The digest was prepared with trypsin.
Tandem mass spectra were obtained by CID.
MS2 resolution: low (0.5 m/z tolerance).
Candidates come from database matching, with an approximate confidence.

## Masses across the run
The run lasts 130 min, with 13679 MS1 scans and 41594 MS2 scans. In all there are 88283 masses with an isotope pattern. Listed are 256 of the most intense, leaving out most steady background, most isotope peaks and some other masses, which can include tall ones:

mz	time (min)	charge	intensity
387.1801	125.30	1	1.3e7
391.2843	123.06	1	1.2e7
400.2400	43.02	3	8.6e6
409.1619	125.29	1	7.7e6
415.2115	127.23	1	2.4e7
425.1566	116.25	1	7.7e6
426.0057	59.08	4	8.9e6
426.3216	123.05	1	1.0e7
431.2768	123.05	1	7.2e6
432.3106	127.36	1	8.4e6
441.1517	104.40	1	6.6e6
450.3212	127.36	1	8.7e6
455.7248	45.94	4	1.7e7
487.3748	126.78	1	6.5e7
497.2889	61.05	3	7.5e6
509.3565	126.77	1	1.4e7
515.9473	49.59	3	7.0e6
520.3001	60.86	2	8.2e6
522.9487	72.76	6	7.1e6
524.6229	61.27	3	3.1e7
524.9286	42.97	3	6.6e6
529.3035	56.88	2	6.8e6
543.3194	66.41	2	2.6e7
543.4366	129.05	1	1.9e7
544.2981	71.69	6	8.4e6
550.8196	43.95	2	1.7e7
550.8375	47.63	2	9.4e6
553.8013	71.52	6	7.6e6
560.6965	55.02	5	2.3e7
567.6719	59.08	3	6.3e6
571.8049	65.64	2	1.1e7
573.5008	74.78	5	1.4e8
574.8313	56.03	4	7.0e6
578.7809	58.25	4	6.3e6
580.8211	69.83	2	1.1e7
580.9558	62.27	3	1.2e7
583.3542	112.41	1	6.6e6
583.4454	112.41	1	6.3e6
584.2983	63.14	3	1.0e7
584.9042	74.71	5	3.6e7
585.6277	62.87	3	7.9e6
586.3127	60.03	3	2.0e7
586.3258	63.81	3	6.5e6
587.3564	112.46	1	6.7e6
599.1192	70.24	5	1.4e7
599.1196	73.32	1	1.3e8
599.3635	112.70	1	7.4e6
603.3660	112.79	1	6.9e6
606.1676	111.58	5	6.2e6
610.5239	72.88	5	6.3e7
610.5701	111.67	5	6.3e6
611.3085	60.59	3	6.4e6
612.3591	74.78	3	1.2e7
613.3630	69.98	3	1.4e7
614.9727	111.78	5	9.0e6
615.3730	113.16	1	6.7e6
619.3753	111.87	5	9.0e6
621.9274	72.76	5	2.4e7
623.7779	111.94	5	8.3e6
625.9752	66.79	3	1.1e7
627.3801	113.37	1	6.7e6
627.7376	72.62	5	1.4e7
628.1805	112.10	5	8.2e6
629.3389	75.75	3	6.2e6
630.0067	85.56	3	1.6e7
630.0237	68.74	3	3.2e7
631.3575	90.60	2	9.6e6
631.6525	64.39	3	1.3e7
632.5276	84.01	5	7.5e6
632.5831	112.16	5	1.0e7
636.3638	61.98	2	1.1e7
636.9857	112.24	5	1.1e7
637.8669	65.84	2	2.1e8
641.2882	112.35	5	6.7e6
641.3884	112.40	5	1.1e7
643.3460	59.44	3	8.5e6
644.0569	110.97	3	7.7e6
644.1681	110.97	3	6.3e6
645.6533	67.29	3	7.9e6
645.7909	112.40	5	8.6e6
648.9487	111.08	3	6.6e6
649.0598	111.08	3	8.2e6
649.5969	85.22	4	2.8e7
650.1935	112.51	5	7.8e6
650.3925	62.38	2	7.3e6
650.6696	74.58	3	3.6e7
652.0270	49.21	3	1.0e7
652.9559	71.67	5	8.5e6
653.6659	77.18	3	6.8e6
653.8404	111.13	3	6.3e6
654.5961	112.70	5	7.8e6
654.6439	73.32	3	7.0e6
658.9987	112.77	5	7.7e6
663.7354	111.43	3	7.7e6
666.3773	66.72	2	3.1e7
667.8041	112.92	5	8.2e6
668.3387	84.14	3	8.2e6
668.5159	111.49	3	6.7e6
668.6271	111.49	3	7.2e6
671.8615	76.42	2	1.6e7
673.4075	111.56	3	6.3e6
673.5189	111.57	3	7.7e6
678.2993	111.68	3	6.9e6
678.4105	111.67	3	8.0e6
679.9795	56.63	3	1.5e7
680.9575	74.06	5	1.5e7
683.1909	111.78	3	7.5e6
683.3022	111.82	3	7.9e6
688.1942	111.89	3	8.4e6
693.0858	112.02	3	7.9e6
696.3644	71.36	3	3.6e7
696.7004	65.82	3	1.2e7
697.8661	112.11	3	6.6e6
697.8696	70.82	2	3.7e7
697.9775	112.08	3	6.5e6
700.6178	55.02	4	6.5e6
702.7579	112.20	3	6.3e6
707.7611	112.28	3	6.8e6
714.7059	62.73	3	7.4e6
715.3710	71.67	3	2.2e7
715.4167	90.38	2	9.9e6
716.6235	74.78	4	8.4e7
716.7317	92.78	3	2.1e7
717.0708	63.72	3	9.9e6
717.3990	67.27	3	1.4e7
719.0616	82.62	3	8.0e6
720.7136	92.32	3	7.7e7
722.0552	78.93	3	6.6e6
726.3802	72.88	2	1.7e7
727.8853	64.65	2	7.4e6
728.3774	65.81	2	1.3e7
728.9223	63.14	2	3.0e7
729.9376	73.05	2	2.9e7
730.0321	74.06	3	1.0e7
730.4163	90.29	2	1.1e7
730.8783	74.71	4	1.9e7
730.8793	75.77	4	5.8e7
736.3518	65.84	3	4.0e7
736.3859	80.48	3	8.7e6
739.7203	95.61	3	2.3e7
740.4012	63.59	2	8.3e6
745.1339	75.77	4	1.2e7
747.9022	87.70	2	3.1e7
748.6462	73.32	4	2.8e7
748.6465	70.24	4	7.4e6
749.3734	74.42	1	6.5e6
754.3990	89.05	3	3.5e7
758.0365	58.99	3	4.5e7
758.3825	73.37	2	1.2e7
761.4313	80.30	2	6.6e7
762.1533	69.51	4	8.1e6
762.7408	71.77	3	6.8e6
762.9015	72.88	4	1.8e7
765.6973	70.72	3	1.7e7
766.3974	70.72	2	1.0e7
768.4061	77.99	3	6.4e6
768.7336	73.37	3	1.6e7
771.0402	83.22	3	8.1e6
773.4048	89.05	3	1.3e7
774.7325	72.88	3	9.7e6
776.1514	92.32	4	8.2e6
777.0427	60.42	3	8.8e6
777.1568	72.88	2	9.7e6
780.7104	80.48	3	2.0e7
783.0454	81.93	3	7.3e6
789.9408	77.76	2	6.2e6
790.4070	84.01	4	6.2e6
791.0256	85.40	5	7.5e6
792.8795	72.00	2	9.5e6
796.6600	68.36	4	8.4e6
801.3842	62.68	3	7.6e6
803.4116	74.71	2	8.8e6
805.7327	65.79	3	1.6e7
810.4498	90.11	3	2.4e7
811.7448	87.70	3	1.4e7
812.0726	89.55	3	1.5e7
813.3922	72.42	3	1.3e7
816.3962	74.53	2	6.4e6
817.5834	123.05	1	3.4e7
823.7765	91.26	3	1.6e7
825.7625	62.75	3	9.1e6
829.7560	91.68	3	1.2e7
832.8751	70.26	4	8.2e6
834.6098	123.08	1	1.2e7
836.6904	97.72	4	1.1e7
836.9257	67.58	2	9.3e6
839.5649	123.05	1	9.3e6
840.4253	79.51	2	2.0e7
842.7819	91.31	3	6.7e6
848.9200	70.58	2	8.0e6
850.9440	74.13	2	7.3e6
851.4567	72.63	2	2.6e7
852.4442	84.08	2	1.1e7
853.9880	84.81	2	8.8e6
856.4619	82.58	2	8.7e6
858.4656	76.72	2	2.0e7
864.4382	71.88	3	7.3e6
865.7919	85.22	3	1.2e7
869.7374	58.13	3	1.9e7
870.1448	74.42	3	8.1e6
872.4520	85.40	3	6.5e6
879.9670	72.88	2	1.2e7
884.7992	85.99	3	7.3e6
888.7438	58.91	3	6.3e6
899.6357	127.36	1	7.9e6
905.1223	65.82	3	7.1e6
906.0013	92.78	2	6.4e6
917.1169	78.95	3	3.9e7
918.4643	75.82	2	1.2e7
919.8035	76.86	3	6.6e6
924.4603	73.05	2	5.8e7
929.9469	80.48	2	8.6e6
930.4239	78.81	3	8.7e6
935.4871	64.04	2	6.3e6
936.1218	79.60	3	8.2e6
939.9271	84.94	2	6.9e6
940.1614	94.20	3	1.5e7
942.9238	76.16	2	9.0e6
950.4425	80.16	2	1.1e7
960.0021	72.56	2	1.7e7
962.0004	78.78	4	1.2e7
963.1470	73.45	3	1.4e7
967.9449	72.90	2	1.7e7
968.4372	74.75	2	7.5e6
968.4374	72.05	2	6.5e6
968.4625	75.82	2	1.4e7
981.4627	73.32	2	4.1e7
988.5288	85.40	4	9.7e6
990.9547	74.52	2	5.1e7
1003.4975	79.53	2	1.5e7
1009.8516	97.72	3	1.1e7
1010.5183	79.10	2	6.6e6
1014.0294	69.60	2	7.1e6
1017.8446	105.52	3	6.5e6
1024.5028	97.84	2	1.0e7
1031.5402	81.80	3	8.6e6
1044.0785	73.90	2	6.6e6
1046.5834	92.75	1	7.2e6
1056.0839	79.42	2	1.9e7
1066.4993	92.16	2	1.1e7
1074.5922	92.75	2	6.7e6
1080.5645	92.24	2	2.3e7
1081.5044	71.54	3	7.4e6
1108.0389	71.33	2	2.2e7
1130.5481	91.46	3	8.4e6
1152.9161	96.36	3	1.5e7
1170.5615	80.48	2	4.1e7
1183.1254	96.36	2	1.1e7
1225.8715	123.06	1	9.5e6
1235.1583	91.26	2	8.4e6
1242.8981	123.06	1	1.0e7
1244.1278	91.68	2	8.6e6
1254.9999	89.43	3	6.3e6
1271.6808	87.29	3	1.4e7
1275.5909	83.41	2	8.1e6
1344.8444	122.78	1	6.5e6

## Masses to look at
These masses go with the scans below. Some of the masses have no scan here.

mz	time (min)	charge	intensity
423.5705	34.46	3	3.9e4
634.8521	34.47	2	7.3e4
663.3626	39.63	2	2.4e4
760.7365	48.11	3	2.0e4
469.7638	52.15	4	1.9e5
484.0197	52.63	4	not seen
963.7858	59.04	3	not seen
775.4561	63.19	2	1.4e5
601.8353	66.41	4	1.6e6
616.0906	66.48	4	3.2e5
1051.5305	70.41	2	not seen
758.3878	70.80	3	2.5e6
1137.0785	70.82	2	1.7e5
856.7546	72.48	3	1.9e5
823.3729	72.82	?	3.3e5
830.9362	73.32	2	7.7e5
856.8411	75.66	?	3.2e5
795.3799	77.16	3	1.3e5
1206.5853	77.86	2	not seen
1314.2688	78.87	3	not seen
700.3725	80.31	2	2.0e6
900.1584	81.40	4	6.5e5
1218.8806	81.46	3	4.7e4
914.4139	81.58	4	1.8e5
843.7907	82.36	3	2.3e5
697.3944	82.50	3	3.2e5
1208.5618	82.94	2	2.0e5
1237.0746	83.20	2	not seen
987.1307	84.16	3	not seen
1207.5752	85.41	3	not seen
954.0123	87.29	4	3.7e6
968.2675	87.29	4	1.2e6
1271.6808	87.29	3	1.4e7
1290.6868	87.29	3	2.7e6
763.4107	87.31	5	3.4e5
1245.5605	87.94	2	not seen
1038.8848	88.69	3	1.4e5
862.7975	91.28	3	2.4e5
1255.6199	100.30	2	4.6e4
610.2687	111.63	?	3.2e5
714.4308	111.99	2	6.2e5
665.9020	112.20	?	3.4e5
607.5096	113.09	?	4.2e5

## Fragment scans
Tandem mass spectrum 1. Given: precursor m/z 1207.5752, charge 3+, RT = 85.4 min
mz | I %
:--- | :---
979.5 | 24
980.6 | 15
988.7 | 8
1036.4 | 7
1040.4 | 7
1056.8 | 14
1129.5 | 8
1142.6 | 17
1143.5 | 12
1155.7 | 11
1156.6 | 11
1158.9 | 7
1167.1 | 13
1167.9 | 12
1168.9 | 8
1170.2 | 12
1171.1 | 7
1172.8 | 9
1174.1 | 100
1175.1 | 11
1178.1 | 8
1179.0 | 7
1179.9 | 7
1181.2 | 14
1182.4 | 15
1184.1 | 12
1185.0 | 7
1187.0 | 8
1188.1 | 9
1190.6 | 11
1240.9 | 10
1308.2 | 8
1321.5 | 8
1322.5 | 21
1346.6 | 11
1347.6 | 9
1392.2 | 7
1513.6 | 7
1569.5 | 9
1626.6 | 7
Top hit: [Carbamidomethyl]-LYDVC[Carbamidomethyl]PHVSDSGLFFDDSYGFYPGQVLIGPAK
Confidence in the match: doubtful, 25%
Also possible: LYDVC[Carbamidomethyl]PH[Carbamidomethyl]VSDSGLFFDDSYGFYPGQVLIGPAK [doubtful, 5%]
What each peak is (best match):
  979.5 y10
  1142.6 y11 +Y
  1346.6 y13 +GF
  1056.8 b18^2+
  1321.5 b22^2+
  980.6 y10 13C
  1143.5 y11 13C
  1347.6 y13 13C

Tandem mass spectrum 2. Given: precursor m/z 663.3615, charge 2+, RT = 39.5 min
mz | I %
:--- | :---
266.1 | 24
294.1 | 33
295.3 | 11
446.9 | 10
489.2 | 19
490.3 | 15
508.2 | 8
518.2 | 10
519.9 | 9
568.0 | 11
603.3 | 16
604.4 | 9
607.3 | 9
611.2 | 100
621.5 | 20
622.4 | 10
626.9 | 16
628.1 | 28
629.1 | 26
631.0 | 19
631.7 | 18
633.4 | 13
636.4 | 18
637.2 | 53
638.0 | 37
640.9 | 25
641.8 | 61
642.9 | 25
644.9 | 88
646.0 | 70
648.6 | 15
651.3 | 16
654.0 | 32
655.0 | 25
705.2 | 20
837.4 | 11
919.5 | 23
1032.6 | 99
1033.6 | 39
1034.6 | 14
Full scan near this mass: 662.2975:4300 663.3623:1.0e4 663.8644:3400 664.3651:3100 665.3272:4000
Top hit: H[Carbamidomethyl]VLTLTDQVSR
Confidence in the match: doubtful, 35%
Also possible: [Carbamidomethyl]-HVLTLTDQVSR [doubtful, 30%]
What each peak is (best match):
  489.2 y4
  705.2 y6 +TD
  919.5 y8 +TL
  1032.6 y9 +L
  294.1 b2 +H[Carbamidomethyl]V
  508.2 b4 +LT
  837.4 b7 +LTD
  603.3 b5-H2O
  266.1 a2
  654.0 prec-H2O^2+
  1033.6 y9 13C

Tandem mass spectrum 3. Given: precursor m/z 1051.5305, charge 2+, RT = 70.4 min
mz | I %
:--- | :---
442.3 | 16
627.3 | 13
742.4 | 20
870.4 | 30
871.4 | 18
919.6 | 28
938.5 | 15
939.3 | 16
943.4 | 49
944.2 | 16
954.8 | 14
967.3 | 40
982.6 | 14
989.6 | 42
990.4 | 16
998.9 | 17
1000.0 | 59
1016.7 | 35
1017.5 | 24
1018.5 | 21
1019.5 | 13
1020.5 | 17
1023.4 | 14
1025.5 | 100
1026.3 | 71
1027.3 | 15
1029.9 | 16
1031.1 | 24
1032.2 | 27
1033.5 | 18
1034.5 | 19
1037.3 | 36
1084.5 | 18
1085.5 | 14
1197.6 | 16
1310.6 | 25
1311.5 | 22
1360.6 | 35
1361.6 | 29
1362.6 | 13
Top hit: SSSGNPLVYLDVGADGQPLGR
Confidence in the match: fairly confident, 85%
What each peak is:
  442.3 y4
  627.3 y6 +GQ
  870.4 y9 +GAD
  1084.5 y11 +DV
  1197.6 y12 +L
  1360.6 y13 +Y
  742.4 y7 or b8
  871.4 y9 13C
  1085.5 y11 13C
  1361.6 y13 13C

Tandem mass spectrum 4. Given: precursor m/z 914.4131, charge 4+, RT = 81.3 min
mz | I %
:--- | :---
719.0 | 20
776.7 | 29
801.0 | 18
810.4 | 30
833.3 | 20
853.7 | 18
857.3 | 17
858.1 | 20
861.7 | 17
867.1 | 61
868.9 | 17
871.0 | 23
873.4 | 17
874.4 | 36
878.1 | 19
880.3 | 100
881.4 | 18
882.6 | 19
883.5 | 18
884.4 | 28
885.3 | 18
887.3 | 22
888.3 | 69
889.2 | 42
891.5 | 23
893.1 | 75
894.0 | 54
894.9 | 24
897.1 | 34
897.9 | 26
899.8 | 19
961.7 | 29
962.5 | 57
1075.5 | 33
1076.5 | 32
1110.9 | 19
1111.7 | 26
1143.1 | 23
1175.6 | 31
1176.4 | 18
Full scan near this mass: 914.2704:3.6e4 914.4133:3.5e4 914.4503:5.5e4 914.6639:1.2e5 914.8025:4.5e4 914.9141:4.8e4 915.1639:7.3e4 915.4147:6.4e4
Top hit: none found

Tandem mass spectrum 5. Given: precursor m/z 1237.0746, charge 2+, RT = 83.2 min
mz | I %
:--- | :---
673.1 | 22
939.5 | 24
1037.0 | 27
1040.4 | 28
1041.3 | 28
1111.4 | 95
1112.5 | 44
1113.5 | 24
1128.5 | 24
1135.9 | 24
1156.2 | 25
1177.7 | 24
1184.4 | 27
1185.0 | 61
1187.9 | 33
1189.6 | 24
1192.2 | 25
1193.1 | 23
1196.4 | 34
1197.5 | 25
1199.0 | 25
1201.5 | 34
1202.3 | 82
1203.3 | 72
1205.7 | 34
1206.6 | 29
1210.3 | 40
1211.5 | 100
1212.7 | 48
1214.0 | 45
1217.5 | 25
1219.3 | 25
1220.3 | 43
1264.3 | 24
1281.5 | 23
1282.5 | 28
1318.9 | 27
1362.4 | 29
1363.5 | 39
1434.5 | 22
Top hit: [Carbamidomethyl]-VSC[Carbamidomethyl]LGVTDDGMAVATGSWDSFLK
Confidence in the match: doubtful, 35%
What each peak is:
  1040.4 y9
  1111.4 y10 +A
  1210.3 y11 +V
  1281.5 y12 +A
  673.1 b6
  1192.2 b11
  1362.4 b13 +AV
  1112.5 y10 13C
  1193.1 b11 13C

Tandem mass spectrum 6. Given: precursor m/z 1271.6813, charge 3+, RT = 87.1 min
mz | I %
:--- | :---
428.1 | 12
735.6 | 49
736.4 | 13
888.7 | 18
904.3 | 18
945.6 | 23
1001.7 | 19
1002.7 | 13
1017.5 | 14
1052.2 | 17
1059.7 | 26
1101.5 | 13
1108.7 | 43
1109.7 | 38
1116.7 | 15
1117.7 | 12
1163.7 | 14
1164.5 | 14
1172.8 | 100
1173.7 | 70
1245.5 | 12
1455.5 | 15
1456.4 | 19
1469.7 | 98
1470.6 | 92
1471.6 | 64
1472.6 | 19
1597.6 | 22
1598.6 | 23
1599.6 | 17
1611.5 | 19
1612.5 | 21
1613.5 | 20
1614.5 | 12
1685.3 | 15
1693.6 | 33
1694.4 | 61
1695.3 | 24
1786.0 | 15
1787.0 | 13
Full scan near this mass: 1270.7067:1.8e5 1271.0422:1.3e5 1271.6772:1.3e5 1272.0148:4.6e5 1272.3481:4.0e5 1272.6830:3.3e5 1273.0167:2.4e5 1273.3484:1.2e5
Top hit: LLIHIPGQSQPSDLLYILDVQPQGGLLC[Carbamidomethyl]STQPSPK
Confidence in the match: fairly confident, 90%
What each peak is:
  428.1 y4
  904.3 y8
  1017.5 y9 +L
  1469.7 y14
  735.6 y14^2+
  1597.6 y15 +Q
  1101.5 y20^2+
  1612.5 y30^2+
  888.7 b16^2+
  1001.7 b18^2+ +IL
  1108.7 b20^2+ +DV
  1172.8 b21^2+ +Q
  1455.5 b27^2+
  1693.6 b31^2+
  1163.7 b21-H2O^2+
  1470.6 y14 13C
  1598.6 y15 13C

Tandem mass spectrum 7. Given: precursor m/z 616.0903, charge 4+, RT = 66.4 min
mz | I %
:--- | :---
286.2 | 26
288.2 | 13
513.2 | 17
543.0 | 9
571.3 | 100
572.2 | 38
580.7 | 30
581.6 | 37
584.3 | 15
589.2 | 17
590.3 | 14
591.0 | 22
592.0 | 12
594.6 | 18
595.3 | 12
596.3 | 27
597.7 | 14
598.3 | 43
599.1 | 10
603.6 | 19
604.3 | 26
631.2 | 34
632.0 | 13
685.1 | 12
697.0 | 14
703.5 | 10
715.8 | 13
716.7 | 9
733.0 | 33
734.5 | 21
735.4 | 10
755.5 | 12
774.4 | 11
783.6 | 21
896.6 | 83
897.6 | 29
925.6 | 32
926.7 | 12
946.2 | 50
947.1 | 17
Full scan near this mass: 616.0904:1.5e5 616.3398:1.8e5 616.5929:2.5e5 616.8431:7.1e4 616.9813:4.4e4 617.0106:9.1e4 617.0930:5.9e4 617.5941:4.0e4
Top hit: [Carbamidomethyl]-ARDIVPGDIVEVAVGDKVPADLR
Confidence in the match: doubtful, 35%
What each peak is:
  288.2 y2 +LR
  571.3 y5 +PAD
  286.2 y5^2+
  685.1 y13^2+
  734.5 y14^2+ +V
  925.6 y18^2+
  513.2 b4
  697.0 b13^2+
  896.6 b17^2+
  598.3 b17^3+
  946.2 b18^2+ +V
  631.2 b18^3+
  595.3 b5-NH3
  572.2 y5 13C

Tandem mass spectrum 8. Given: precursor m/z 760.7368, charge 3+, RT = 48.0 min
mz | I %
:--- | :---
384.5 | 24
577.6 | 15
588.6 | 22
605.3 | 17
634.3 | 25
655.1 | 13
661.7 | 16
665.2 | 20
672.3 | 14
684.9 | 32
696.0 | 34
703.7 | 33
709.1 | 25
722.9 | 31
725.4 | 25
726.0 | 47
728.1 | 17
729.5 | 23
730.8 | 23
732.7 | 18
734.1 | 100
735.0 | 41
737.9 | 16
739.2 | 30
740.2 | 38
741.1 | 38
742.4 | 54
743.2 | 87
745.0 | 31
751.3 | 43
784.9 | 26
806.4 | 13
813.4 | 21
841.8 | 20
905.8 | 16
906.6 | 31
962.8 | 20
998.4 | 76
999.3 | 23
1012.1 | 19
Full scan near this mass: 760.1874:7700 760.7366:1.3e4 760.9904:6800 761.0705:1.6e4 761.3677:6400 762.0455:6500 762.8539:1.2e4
Top hit: [Carbamidomethyl]-DIALEITVTNSPSDPRNPRK
Confidence in the match: tentative, 45%
Also possible: D[Carbamidomethyl]IALEITVTNSPSDPRNPRK [doubtful, 20%]
What each peak is (best match):
  384.5 y6^2+
  577.6 y10^2+
  634.3 y11^2+ +N
  684.9 y12^2+ +T
  784.9 y14^2+ +TV
  841.8 y15^2+ +I
  905.8 y16^2+ +E
  962.8 y17^2+ +L
  998.4 y18^2+ +A
  703.7 y19^3+ +I
  813.4 b7

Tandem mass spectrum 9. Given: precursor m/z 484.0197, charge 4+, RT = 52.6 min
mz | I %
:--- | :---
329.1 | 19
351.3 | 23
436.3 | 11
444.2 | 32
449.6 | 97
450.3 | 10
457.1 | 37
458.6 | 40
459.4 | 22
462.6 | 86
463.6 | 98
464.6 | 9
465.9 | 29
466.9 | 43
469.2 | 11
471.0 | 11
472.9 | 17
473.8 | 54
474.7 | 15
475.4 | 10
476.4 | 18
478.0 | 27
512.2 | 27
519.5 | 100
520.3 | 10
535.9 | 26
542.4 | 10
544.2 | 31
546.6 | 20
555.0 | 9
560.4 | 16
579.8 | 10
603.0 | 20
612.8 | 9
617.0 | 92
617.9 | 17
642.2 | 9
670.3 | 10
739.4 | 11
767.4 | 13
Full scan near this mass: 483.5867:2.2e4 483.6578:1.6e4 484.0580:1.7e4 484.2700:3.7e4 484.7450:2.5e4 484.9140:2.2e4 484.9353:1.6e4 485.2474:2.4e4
Top hit: no peptide assigned

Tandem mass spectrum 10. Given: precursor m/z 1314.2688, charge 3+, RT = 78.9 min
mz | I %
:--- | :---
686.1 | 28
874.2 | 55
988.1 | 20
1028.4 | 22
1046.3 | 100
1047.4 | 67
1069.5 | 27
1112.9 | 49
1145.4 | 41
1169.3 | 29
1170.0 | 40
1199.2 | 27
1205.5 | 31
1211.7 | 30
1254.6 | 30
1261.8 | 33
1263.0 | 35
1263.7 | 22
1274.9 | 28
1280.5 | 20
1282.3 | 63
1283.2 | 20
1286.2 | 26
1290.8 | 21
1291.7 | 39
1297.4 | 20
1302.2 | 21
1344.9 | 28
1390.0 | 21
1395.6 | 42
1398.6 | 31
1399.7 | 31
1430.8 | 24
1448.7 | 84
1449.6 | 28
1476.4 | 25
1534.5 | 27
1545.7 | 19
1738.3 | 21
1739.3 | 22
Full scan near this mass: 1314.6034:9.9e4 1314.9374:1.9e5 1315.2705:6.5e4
Top hit: unidentified

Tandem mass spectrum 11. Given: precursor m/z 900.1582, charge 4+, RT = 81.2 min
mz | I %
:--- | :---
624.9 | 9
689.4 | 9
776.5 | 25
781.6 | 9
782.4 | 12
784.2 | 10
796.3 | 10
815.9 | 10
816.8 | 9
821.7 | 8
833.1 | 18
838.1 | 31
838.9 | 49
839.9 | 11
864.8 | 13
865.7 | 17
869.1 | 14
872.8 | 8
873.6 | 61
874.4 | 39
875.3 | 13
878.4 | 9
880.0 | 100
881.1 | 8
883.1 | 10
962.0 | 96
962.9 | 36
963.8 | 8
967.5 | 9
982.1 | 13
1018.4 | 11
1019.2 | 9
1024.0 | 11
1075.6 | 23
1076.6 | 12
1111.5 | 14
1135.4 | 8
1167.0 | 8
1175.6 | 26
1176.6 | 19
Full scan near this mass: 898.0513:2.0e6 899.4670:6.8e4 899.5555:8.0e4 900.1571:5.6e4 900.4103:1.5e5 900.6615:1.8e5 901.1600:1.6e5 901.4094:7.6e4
Top hit: KADYQAVDDEIEANIEEIDANEEDIDDGFRR
Confidence in the match: fairly confident, 90%
What each peak is:
  878.4 y7
  833.1 y14^2+
  962.0 y16^2+ +EE
  1018.4 y17^2+ +I
  1075.6 y18^2+ +N
  1111.5 y19^2+ +A
  1175.6 y20^2+ +E
  784.2 y20^3+
  821.7 y21^3+ +I
  1135.4 b10
  624.9 b11^2+ +I
  689.4 b12^2+ +E
  838.9 b15^2+ +ANI
  967.5 b17^2+ +EE
  1024.0 b18^2+ +I
  776.5 b7 or y13^2+

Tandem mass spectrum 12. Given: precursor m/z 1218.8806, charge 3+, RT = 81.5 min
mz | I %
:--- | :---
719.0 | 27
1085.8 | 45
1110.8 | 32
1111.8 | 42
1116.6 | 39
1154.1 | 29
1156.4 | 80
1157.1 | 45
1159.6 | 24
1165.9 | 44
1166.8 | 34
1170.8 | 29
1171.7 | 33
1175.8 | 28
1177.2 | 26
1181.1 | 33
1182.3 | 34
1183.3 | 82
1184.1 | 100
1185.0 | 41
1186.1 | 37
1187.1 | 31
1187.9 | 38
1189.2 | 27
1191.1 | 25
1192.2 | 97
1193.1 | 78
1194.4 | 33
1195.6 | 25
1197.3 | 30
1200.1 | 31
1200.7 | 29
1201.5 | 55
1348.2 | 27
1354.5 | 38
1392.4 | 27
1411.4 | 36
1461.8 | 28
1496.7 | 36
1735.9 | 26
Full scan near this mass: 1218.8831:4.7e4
Top hit: [Carbamidomethyl]-KADYQAVDDEIEANIEEIDANEEDIDDGFRR
Confidence in the match: doubtful, 30%
What each peak is:
  719.0 y12^2+
  1175.8 y20^2+
  1354.5 y23^2+ +DEI
  1411.4 y24^2+ +D
  1496.7 y26^2+ +AV

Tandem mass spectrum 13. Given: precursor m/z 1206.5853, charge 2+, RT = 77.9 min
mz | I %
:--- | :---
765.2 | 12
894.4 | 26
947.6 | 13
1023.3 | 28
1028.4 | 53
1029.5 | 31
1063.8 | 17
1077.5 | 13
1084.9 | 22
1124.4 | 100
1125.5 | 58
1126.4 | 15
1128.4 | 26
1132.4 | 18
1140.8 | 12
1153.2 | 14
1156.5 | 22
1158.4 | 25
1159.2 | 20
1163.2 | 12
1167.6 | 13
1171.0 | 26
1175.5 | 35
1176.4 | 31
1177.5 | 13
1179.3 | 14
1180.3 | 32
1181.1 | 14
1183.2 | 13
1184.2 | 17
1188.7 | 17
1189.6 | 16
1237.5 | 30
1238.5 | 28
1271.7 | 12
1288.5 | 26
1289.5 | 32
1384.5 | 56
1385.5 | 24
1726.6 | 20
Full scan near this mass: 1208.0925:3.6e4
Top hit: [Carbamidomethyl]-SVNESLNNLFITEEDYQALR
Confidence in the match: doubtful, 30%
What each peak is:
  765.2 y6
  894.4 y7 +E
  1023.3 y8 +E
  1124.4 y9 +T
  1237.5 y10 +I
  1384.5 y11 +F
  1084.9 y18^2+
  1028.4 b9
  1175.5 b10 +F
  1288.5 b11 +I
  1158.4 b10-NH3
  1029.5 b9 13C
  1125.5 y9 13C
  1176.4 b10 13C
  1238.5 y10 13C
  1385.5 y11 13C

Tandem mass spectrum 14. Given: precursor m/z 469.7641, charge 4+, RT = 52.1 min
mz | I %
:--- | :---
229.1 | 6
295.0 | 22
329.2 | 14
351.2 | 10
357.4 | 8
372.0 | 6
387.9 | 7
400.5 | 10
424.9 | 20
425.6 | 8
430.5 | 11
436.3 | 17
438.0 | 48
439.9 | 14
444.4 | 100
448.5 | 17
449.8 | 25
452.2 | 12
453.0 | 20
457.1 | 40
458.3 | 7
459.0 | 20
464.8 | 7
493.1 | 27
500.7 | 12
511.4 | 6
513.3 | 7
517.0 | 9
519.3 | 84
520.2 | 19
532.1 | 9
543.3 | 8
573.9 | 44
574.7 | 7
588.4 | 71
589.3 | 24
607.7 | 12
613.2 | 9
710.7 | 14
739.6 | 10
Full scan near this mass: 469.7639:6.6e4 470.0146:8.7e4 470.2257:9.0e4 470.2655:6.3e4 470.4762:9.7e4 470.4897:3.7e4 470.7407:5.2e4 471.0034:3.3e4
Top hit: LQRRPFTYLPFGAGPR
Confidence in the match: confident, 99%
What each peak is:
  329.2 y3 +GPR
  457.1 y5 +GA
  229.1 y5^2+
  351.2 y7^2+ +PF
  532.1 b8^2+
  588.4 b9^2+ +L
  710.7 b11^2+ +PF
  493.1 b12^3+ +G
  517.0 b13^3+ +A
  458.3 y5 13C

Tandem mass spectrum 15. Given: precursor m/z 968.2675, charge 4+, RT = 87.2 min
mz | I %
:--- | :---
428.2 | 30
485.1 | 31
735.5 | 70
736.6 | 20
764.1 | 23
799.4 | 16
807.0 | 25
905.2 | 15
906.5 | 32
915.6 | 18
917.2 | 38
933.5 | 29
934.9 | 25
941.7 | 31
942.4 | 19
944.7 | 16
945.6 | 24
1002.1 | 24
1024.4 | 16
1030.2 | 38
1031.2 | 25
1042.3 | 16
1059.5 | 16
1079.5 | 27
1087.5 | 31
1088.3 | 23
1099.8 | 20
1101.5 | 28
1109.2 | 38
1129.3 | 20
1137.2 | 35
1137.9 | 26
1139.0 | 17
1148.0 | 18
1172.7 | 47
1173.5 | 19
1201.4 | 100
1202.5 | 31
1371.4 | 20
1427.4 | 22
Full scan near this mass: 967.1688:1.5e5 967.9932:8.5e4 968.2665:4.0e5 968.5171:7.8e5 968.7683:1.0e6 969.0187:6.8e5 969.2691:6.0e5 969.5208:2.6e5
Top hit: no confident match

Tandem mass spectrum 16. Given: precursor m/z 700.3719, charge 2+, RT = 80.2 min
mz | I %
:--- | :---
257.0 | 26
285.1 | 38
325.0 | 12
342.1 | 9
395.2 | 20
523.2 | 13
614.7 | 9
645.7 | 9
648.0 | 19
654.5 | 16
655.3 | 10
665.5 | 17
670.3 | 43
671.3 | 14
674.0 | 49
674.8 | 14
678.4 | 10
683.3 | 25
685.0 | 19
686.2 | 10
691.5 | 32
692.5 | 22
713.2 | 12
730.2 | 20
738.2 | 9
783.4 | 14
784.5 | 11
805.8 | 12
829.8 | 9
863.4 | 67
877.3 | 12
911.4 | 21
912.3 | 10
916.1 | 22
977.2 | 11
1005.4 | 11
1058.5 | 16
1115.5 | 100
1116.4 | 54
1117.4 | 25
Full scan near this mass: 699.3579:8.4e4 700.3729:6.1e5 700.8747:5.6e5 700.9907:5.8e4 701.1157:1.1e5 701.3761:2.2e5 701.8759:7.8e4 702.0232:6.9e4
Top hit: [Carbamidomethyl]-NLGFQIFQTFK
Confidence in the match: leaning, 80%
What each peak is:
  395.2 y3 +TFK
  523.2 y4 +Q
  670.3 y5 +F
  783.4 y6 +I
  911.4 y7 +Q
  1058.5 y8 +F
  1115.5 y9 +G
  614.7 y10^2+ +L
  285.1 b2 +[Carbamidomethyl]-NL
  342.1 b3 +G
  730.2 b6 +FQI
  877.3 b7 +F
  1005.4 b8 +Q
  325.0 b3-NH3
  713.2 b6-NH3
  257.0 a2
  691.5 prec-H2O^2+
  671.3 y5 13C
  912.3 y7 13C
  1116.4 y9 13C

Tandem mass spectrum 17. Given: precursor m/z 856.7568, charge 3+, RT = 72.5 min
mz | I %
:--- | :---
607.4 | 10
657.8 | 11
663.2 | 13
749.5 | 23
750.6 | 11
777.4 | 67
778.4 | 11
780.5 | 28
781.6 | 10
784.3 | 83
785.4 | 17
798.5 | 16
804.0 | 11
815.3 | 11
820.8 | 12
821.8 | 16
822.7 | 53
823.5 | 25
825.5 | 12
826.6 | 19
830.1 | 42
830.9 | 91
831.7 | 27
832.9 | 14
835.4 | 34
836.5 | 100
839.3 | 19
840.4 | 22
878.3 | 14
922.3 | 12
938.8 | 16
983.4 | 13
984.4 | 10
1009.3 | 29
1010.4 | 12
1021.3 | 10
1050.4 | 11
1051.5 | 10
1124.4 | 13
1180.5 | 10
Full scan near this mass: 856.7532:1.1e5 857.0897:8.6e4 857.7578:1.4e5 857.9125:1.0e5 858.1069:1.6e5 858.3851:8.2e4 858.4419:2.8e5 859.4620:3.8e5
Top hit: [Carbamidomethyl]-LLEDRVAEFTTNLMEEEEKSK
Confidence in the match: doubtful, 25%
What each peak is:
  749.5 y6
  878.3 y7 +E
  1009.3 y8 +M
  1021.3 y17^2+
  983.4 b8
  780.5 b13^2+
  750.6 y6 13C
  984.4 b8 13C
  1010.4 y8 13C

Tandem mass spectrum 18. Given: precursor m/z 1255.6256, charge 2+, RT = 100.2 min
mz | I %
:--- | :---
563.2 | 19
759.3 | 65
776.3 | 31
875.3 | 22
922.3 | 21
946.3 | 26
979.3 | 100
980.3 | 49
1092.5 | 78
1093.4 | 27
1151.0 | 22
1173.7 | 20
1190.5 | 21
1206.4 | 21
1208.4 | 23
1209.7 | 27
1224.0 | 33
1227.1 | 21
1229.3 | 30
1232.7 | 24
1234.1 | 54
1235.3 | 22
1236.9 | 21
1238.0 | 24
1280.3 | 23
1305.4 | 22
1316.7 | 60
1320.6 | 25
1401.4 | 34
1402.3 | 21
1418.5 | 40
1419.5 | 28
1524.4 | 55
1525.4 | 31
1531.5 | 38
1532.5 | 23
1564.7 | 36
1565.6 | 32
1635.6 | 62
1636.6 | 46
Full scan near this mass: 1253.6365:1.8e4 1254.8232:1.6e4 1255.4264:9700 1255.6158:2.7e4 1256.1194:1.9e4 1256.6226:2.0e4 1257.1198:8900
Top hit: [Carbamidomethyl]-VGQTAFDVADEDILGYLEELQK
Confidence in the match: doubtful, 30%
What each peak is:
  759.3 y6
  922.3 y7 +Y
  979.3 y8 +G
  1092.5 y9 +L
  1320.6 y11 +DI
  1564.7 y13 +DE
  1635.6 y14 +A
  776.3 b7
  875.3 b8 +V
  946.3 b9 +A
  1190.5 b11 +DE
  1305.4 b12 +D
  1418.5 b13 +I
  1531.5 b14 +L
  980.3 y8 13C
  1093.4 y9 13C
  1419.5 b13 13C
  1532.5 b14 13C
  1565.6 y13 13C
  1636.6 y14 13C

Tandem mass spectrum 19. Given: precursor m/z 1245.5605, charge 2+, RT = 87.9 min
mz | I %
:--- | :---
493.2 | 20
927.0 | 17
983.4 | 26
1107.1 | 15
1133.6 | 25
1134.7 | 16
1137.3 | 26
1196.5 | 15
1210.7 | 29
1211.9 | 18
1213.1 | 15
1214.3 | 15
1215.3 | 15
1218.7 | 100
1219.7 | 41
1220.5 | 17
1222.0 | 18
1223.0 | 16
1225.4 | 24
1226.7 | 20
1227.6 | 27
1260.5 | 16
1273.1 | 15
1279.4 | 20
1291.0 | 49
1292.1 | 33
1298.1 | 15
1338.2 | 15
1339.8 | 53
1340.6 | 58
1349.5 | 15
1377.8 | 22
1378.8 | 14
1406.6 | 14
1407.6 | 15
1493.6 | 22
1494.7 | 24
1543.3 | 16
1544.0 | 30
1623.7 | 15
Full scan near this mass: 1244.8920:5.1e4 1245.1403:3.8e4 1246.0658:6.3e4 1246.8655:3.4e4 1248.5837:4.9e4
Top hit: FC[Carbamidomethyl]LEGMEESGSEGLDELIFAQK picked at isotope +1
Confidence in the match: tentative, 60%
Also possible: FC[Carbamidomethyl]LEGMEESGSEGLDELIFAQ[Deamidated]K [doubtful, 10%]
What each peak is (best match):
  493.2 y4
  1133.6 y10
  1349.5 y12 +SE
  1406.6 y13 +G
  1493.6 y14 +S
  1227.6 b11
  1623.7 b15-H2O
  1134.7 y10 13C
  1407.6 y13 13C
  1494.7 y14 13C

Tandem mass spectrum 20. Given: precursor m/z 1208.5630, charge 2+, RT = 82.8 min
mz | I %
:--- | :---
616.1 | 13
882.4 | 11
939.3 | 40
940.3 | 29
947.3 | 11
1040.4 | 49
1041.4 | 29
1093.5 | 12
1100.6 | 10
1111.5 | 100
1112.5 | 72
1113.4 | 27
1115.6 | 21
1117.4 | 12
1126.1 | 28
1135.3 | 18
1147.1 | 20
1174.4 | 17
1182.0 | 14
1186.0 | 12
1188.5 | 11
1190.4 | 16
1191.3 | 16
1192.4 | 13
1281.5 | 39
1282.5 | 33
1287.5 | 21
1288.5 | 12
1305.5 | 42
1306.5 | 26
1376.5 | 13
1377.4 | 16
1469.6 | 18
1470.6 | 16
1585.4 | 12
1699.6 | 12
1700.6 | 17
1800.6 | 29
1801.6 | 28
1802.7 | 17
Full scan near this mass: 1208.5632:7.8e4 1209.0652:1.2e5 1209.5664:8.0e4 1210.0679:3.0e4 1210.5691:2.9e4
Top hit: VSC[Carbamidomethyl]LGVTDDGMAVATGSWDSFLK
Confidence in the match: fairly confident, 90%
What each peak is:
  882.4 y7
  939.3 y8 +G
  1040.4 y9 +T
  1111.5 y10 +A
  1281.5 y12 +AV
  1469.6 y14 +GM
  1699.6 y16 +DD
  1800.6 y17 +T
  1115.6 y21^2+
  616.1 b6
  947.3 b9 +TDD
  1135.3 b11 +GM
  1305.5 b13 +AV
  1376.5 b14 +A
  1093.5 y10-H2O
  1117.4 b11-H2O
  1287.5 b13-H2O
  940.3 y8 13C
  1041.4 y9 13C
  1112.5 y10 13C
  1282.5 y12 13C
  1288.5 b13-H2O 13C
  1306.5 b13 13C
  1470.6 y14 13C
  1801.6 y17 13C

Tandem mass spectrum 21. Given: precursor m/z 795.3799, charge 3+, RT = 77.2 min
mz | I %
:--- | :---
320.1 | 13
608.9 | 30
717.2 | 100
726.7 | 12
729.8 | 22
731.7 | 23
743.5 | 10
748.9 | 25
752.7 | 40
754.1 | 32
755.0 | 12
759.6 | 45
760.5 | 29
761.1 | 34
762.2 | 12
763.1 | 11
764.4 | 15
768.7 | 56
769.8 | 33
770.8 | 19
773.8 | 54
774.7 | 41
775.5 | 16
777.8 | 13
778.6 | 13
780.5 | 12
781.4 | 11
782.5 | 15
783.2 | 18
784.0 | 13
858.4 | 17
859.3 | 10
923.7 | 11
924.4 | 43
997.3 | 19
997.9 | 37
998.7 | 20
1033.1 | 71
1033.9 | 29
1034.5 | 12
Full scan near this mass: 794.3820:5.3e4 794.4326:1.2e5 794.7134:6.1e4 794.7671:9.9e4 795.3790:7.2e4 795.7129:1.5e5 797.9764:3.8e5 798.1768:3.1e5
Top hit: [Carbamidomethyl]-DFAFMQENQPTWKDITDLK
Confidence in the match: doubtful, 25%
Also possible: D[Carbamidomethyl]FAFMQENQPTWKDITDLK [doubtful, 10%]
What each peak is (best match):
  608.9 y10^2+
  729.8 y12^2+ +NQ
  858.4 y14^2+ +QE
  924.4 y15^2+ +M
  997.9 y16^2+ +F
  1033.1 y17^2+ +A
  320.1 b2 +[Carbamidomethyl]-DF

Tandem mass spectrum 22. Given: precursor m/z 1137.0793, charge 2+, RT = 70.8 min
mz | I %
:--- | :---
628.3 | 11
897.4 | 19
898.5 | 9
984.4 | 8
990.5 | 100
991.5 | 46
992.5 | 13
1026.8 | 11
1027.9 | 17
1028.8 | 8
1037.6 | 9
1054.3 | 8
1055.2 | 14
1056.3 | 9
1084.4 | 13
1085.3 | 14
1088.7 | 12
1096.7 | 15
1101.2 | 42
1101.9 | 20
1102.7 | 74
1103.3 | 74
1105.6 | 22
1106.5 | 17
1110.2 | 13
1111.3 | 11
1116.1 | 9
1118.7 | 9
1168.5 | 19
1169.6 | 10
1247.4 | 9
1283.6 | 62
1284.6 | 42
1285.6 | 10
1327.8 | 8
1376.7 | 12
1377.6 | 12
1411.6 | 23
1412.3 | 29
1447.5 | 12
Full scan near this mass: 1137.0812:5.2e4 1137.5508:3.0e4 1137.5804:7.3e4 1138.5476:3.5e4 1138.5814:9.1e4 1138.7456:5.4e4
Top hit: LMLSDSHISAIDPGTFNDLVK
Confidence in the match: fairly confident, 90%
What each peak is:
  990.5 y9
  1105.6 y10 +D
  1376.7 y13 +SAI
  897.4 b8
  984.4 b9 +S
  1168.5 b11 +AI
  1283.6 b12 +D
  898.5 b8 13C
  991.5 y9 13C
  1106.5 y10 13C
  1169.6 b11 13C
  1284.6 b12 13C
  1377.6 y13 13C

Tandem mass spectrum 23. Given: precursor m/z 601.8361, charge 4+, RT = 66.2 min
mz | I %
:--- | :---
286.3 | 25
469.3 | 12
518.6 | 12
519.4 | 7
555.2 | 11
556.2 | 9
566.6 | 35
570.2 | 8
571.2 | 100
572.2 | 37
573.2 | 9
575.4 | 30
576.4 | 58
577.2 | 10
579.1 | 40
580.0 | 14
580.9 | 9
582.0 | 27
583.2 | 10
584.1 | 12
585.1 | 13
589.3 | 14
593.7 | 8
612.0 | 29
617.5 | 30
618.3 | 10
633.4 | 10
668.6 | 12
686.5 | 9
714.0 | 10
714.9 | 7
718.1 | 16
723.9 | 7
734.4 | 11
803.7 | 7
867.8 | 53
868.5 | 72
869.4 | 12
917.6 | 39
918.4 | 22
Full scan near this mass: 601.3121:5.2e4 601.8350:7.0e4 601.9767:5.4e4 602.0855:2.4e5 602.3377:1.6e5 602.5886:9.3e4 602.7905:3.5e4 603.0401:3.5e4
Top hit: ARDIVPGDIVEVAVGDKVPADLR
Confidence in the match: leaning, 75%
Also possible: ARDIVPGDIVEVAVGDKVPADIR [doubtful, 15%]
What each peak is (best match):
  571.2 y5
  286.3 y5^2+
  734.4 y14^2+
  585.1 y17^3+ +GDI
  617.5 y18^3+ +P
  555.2 b5
  469.3 b9^2+
  668.6 b13^2+
  718.1 b14^2+ +V
  803.7 b16^2+ +GD
  867.8 b17^2+ +K
  917.6 b18^2+ +V
  572.2 y5 13C

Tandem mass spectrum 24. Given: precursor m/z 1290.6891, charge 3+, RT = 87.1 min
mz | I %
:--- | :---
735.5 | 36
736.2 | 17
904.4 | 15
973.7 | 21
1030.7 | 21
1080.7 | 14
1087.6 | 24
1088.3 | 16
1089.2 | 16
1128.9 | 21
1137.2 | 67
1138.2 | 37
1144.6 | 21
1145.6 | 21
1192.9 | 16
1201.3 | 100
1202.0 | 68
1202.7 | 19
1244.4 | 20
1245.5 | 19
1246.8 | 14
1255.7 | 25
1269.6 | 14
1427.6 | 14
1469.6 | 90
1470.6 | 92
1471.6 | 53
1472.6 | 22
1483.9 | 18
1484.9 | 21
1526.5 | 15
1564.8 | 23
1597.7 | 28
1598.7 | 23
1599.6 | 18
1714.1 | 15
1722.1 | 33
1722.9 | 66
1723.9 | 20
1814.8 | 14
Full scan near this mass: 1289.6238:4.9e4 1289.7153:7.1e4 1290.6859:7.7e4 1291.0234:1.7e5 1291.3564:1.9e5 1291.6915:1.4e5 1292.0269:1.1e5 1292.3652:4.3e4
Top hit: no confident match

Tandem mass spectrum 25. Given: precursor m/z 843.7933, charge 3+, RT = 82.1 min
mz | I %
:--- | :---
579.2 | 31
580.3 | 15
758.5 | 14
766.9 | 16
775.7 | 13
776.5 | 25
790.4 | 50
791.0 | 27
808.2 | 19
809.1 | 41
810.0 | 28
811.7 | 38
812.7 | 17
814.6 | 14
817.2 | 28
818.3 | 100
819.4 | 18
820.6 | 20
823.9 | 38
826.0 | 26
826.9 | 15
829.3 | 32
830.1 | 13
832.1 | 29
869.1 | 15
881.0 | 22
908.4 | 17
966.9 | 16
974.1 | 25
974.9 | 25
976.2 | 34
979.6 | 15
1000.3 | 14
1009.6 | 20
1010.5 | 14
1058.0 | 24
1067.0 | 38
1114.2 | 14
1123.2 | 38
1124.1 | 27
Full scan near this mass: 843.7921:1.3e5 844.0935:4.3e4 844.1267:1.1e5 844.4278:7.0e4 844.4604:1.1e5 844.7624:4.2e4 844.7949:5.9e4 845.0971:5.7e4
Top hit: LRELPSGLLDGLEDLDTLYLQR
Confidence in the match: fairly confident, 90%
What each peak is:
  579.2 y4
  908.4 y7 +DTL
  1009.6 y18^2+
  979.6 b9
  811.7 b15^2+
  869.1 b16^2+ +D
  976.2 b18^2+ +TL
  1114.2 b20^2+ +YL
  580.3 y4 13C

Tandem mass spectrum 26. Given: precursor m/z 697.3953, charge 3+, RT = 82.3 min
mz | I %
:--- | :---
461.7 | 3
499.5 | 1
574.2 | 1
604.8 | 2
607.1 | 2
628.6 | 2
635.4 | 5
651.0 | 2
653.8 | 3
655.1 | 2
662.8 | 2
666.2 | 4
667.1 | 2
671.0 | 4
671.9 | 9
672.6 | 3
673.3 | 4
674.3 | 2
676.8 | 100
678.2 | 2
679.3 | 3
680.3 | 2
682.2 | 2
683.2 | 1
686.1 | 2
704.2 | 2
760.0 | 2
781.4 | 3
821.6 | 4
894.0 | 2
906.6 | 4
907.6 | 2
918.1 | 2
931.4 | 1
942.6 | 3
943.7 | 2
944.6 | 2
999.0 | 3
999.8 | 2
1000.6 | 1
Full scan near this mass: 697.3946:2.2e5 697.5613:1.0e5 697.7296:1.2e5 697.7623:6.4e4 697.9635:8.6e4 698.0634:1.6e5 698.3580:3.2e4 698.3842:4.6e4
Top hit: unknown

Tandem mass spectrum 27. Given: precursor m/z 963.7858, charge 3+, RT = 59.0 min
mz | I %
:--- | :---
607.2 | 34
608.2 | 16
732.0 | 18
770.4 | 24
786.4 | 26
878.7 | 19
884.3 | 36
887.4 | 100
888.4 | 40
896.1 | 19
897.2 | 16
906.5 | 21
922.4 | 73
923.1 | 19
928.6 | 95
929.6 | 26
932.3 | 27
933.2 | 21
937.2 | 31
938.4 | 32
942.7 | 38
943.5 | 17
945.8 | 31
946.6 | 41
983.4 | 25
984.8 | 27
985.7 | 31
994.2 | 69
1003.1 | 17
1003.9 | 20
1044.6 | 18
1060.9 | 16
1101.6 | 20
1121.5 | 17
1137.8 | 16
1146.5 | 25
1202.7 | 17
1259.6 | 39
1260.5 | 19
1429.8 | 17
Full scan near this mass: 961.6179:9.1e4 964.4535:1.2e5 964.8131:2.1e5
Top hit: SPTSPIQSTDDEKEDIYVNYPTFSR
Confidence in the match: fairly confident, 90%
What each peak is:
  607.2 y5
  770.4 y6 +Y
  884.3 y7 +N
  983.4 y8 +V
  1146.5 y9 +Y
  1259.6 y10 +I
  938.4 y15^2+
  1003.9 b18^2+
  1060.9 b19^2+ +N
  608.2 y5 13C
  1260.5 y10 13C

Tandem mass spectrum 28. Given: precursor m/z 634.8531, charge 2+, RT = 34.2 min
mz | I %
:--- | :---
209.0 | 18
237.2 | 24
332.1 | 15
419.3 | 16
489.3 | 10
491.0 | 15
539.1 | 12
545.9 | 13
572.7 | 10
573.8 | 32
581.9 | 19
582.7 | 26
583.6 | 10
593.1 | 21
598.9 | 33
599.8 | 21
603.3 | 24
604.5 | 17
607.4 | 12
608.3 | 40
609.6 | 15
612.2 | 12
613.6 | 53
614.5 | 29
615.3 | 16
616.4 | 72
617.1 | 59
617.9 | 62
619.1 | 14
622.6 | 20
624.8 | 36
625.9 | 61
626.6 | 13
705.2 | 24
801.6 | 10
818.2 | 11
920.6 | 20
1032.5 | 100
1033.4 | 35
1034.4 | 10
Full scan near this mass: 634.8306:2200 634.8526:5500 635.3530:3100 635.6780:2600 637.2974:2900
Top hit: HVLTLTDQVSR
Confidence in the match: confident, 99%
What each peak is:
  489.3 y4
  705.2 y6 +TD
  818.2 y7 +L
  1032.5 y9 +LT
  237.2 b2 +HV
  332.1 b3-H2O
  209.0 a2
  625.9 prec-H2O^2+
  1033.4 y9 13C

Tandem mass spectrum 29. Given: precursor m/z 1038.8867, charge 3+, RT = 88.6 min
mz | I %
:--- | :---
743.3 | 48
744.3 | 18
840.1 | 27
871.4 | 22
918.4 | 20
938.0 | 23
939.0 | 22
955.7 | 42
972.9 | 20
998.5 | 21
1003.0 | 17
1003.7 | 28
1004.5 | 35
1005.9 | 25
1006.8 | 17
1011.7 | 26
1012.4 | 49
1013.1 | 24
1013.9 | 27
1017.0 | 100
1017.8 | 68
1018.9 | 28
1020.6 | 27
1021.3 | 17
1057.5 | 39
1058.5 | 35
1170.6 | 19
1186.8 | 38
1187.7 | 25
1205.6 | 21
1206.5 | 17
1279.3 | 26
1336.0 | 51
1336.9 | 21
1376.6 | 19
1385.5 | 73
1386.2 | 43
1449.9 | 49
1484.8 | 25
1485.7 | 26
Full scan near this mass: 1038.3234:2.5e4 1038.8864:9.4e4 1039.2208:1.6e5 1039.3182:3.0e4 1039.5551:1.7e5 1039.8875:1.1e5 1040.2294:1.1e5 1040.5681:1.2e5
Top hit: RTVDLLC[Carbamidomethyl]SIFPSEVAQQLWQGQIVQAK
Confidence in the match: fairly confident, 90%
What each peak is:
  743.3 y7
  871.4 y8 +Q
  1057.5 y9 +W
  1170.6 y10 +L
  955.7 y17^2+
  1205.6 b10
  972.9 b17^2+
  1186.8 b20^2+ +LWQ
  1279.3 b22^2+ +GQ
  1336.0 b23^2+ +I
  1385.5 b24^2+ +V
  1484.8 b26^2+ +QA
  744.3 y7 13C
  1206.5 b10 13C

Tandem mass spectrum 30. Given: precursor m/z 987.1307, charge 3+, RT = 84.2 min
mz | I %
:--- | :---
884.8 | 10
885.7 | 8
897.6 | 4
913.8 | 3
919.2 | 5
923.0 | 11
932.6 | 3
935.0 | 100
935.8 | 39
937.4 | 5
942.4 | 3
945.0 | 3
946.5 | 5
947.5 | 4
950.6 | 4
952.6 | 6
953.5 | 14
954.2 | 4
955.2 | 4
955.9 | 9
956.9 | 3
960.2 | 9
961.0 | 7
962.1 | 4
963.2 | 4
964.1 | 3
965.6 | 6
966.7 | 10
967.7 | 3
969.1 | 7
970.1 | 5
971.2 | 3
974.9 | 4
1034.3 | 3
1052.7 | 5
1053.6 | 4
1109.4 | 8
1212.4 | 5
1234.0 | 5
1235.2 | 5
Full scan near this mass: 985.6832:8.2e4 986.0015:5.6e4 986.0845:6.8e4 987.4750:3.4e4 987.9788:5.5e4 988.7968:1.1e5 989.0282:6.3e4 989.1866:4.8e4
Top hit: YTNLSYIGEGAYGMVC[Carbamidomethyl]SAYDNLNKVR picked at isotope +1
Confidence in the match: doubtful, 30%
What each peak is: no ion series assigned

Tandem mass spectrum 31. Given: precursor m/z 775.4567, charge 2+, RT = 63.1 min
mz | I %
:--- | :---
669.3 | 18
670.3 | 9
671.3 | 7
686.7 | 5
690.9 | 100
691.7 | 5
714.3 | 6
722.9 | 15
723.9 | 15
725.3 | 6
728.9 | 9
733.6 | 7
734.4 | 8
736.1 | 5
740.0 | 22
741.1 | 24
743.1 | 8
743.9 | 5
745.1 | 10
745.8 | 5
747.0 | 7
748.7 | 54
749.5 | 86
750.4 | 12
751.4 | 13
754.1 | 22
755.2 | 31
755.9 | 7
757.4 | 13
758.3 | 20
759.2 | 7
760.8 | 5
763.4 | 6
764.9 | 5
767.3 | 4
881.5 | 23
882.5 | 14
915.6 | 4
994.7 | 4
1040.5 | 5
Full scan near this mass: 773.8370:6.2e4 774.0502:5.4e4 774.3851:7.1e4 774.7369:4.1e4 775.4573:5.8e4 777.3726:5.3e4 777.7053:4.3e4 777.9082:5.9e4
Top hit: not identified

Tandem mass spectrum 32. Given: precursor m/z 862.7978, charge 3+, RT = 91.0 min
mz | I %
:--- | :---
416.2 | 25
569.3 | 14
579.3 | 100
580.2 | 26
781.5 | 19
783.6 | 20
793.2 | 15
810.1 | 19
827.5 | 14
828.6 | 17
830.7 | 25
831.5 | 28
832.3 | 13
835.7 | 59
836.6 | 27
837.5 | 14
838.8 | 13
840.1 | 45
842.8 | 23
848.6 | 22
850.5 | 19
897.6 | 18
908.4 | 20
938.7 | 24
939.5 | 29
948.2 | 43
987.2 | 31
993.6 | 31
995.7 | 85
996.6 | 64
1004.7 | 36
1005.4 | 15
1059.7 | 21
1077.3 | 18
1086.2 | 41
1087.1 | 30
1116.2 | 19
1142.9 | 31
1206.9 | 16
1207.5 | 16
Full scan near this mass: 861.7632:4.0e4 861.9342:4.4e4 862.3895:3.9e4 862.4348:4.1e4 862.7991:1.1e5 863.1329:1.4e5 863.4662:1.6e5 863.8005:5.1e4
Against scan 25, the neutral mass is about 57.01 Da heavier. The peaks in common include that scan's y4 and y7. Shifted by that mass, divided by the ion's charge: scan 25's b15^2+ to 840.1, b16^2+ to 897.6, b18^2+ to 1004.7, b20^2+ to 1142.9.
Top hit: [Carbamidomethyl]-LRELPSGLLDGLEDLDTLYLQR
Confidence in the match: leaning, 65%
What each peak is:
  416.2 y3 +LQR
  579.3 y4 +Y
  908.4 y7 +DTL
  832.3 y14^2+
  569.3 b4
  783.6 b14^2+
  840.1 b15^2+ +L
  897.6 b16^2+ +D
  948.2 b17^2+ +T
  1004.7 b18^2+ +L
  1086.2 b19^2+ +Y
  1142.9 b20^2+ +L
  1206.9 b21^2+ +Q
  995.7 b18-H2O^2+
  793.2 y6 or b7-NH3
  580.2 y4 13C

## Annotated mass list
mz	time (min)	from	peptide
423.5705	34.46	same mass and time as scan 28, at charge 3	HVLTLTDQVSR
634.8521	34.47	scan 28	HVLTLTDQVSR
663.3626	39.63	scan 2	H[Carbamidomethyl]VLTLTDQVSR (only a guess)
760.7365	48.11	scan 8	[Carbamidomethyl]-DIALEITVTNSPSDPRNPRK (only a guess)
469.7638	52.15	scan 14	LQRRPFTYLPFGAGPR
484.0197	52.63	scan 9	unknown
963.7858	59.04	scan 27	SPTSPIQSTDDEKEDIYVNYPTFSR
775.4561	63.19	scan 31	unknown
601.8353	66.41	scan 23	ARDIVPGDIVEVAVGDKVPADLR (I or L uncertain)
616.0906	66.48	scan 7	[Carbamidomethyl]-ARDIVPGDIVEVAVGDKVPADLR (only a guess)
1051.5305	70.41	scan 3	SSSGNPLVYLDVGADGQPLGR
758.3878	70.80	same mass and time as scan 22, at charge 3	LMLSDSHISAIDPGTFNDLVK
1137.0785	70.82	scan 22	LMLSDSHISAIDPGTFNDLVK
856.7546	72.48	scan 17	[Carbamidomethyl]-LLEDRVAEFTTNLMEEEEKSK (only a guess)
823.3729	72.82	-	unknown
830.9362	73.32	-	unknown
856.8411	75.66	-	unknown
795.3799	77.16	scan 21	[Carbamidomethyl]-DFAFMQENQPTWKDITDLK (only a guess)
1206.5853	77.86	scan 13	[Carbamidomethyl]-SVNESLNNLFITEEDYQALR (only a guess)
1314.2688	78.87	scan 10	unknown
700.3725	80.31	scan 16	[Carbamidomethyl]-NLGFQIFQTFK (uncertain)
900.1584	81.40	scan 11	KADYQAVDDEIEANIEEIDANEEDIDDGFRR
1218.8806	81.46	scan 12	[Carbamidomethyl]-KADYQAVDDEIEANIEEIDANEEDIDDGFRR (only a guess)
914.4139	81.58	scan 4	unknown
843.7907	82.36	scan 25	LRELPSGLLDGLEDLDTLYLQR
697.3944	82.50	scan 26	unknown
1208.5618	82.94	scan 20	VSC[Carbamidomethyl]LGVTDDGMAVATGSWDSFLK
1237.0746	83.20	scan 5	[Carbamidomethyl]-VSC[Carbamidomethyl]LGVTDDGMAVATGSWDSFLK (only a guess)
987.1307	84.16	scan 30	YTNLSYIGEGAYGMVC[Carbamidomethyl]SAYDNLNKVR picked at isotope +1 (only a guess)
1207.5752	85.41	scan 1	[Carbamidomethyl]-LYDVC[Carbamidomethyl]PHVSDSGLFFDDSYGFYPGQVLIGPAK (only a guess)
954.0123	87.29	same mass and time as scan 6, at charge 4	LLIHIPGQSQPSDLLYILDVQPQGGLLC[Carbamidomethyl]STQPSPK
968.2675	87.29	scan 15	unknown
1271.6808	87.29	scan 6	LLIHIPGQSQPSDLLYILDVQPQGGLLC[Carbamidomethyl]STQPSPK
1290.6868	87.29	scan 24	unknown
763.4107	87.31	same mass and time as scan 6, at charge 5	LLIHIPGQSQPSDLLYILDVQPQGGLLC[Carbamidomethyl]STQPSPK
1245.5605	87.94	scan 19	FC[Carbamidomethyl]LEGMEESGSEGLDELIFAQK picked at isotope +1 (uncertain)
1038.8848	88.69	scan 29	RTVDLLC[Carbamidomethyl]SIFPSEVAQQLWQGQIVQAK
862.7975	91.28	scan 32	[Carbamidomethyl]-LRELPSGLLDGLEDLDTLYLQR (uncertain)
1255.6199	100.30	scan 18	[Carbamidomethyl]-VGQTAFDVADEDILGYLEELQK (only a guess)
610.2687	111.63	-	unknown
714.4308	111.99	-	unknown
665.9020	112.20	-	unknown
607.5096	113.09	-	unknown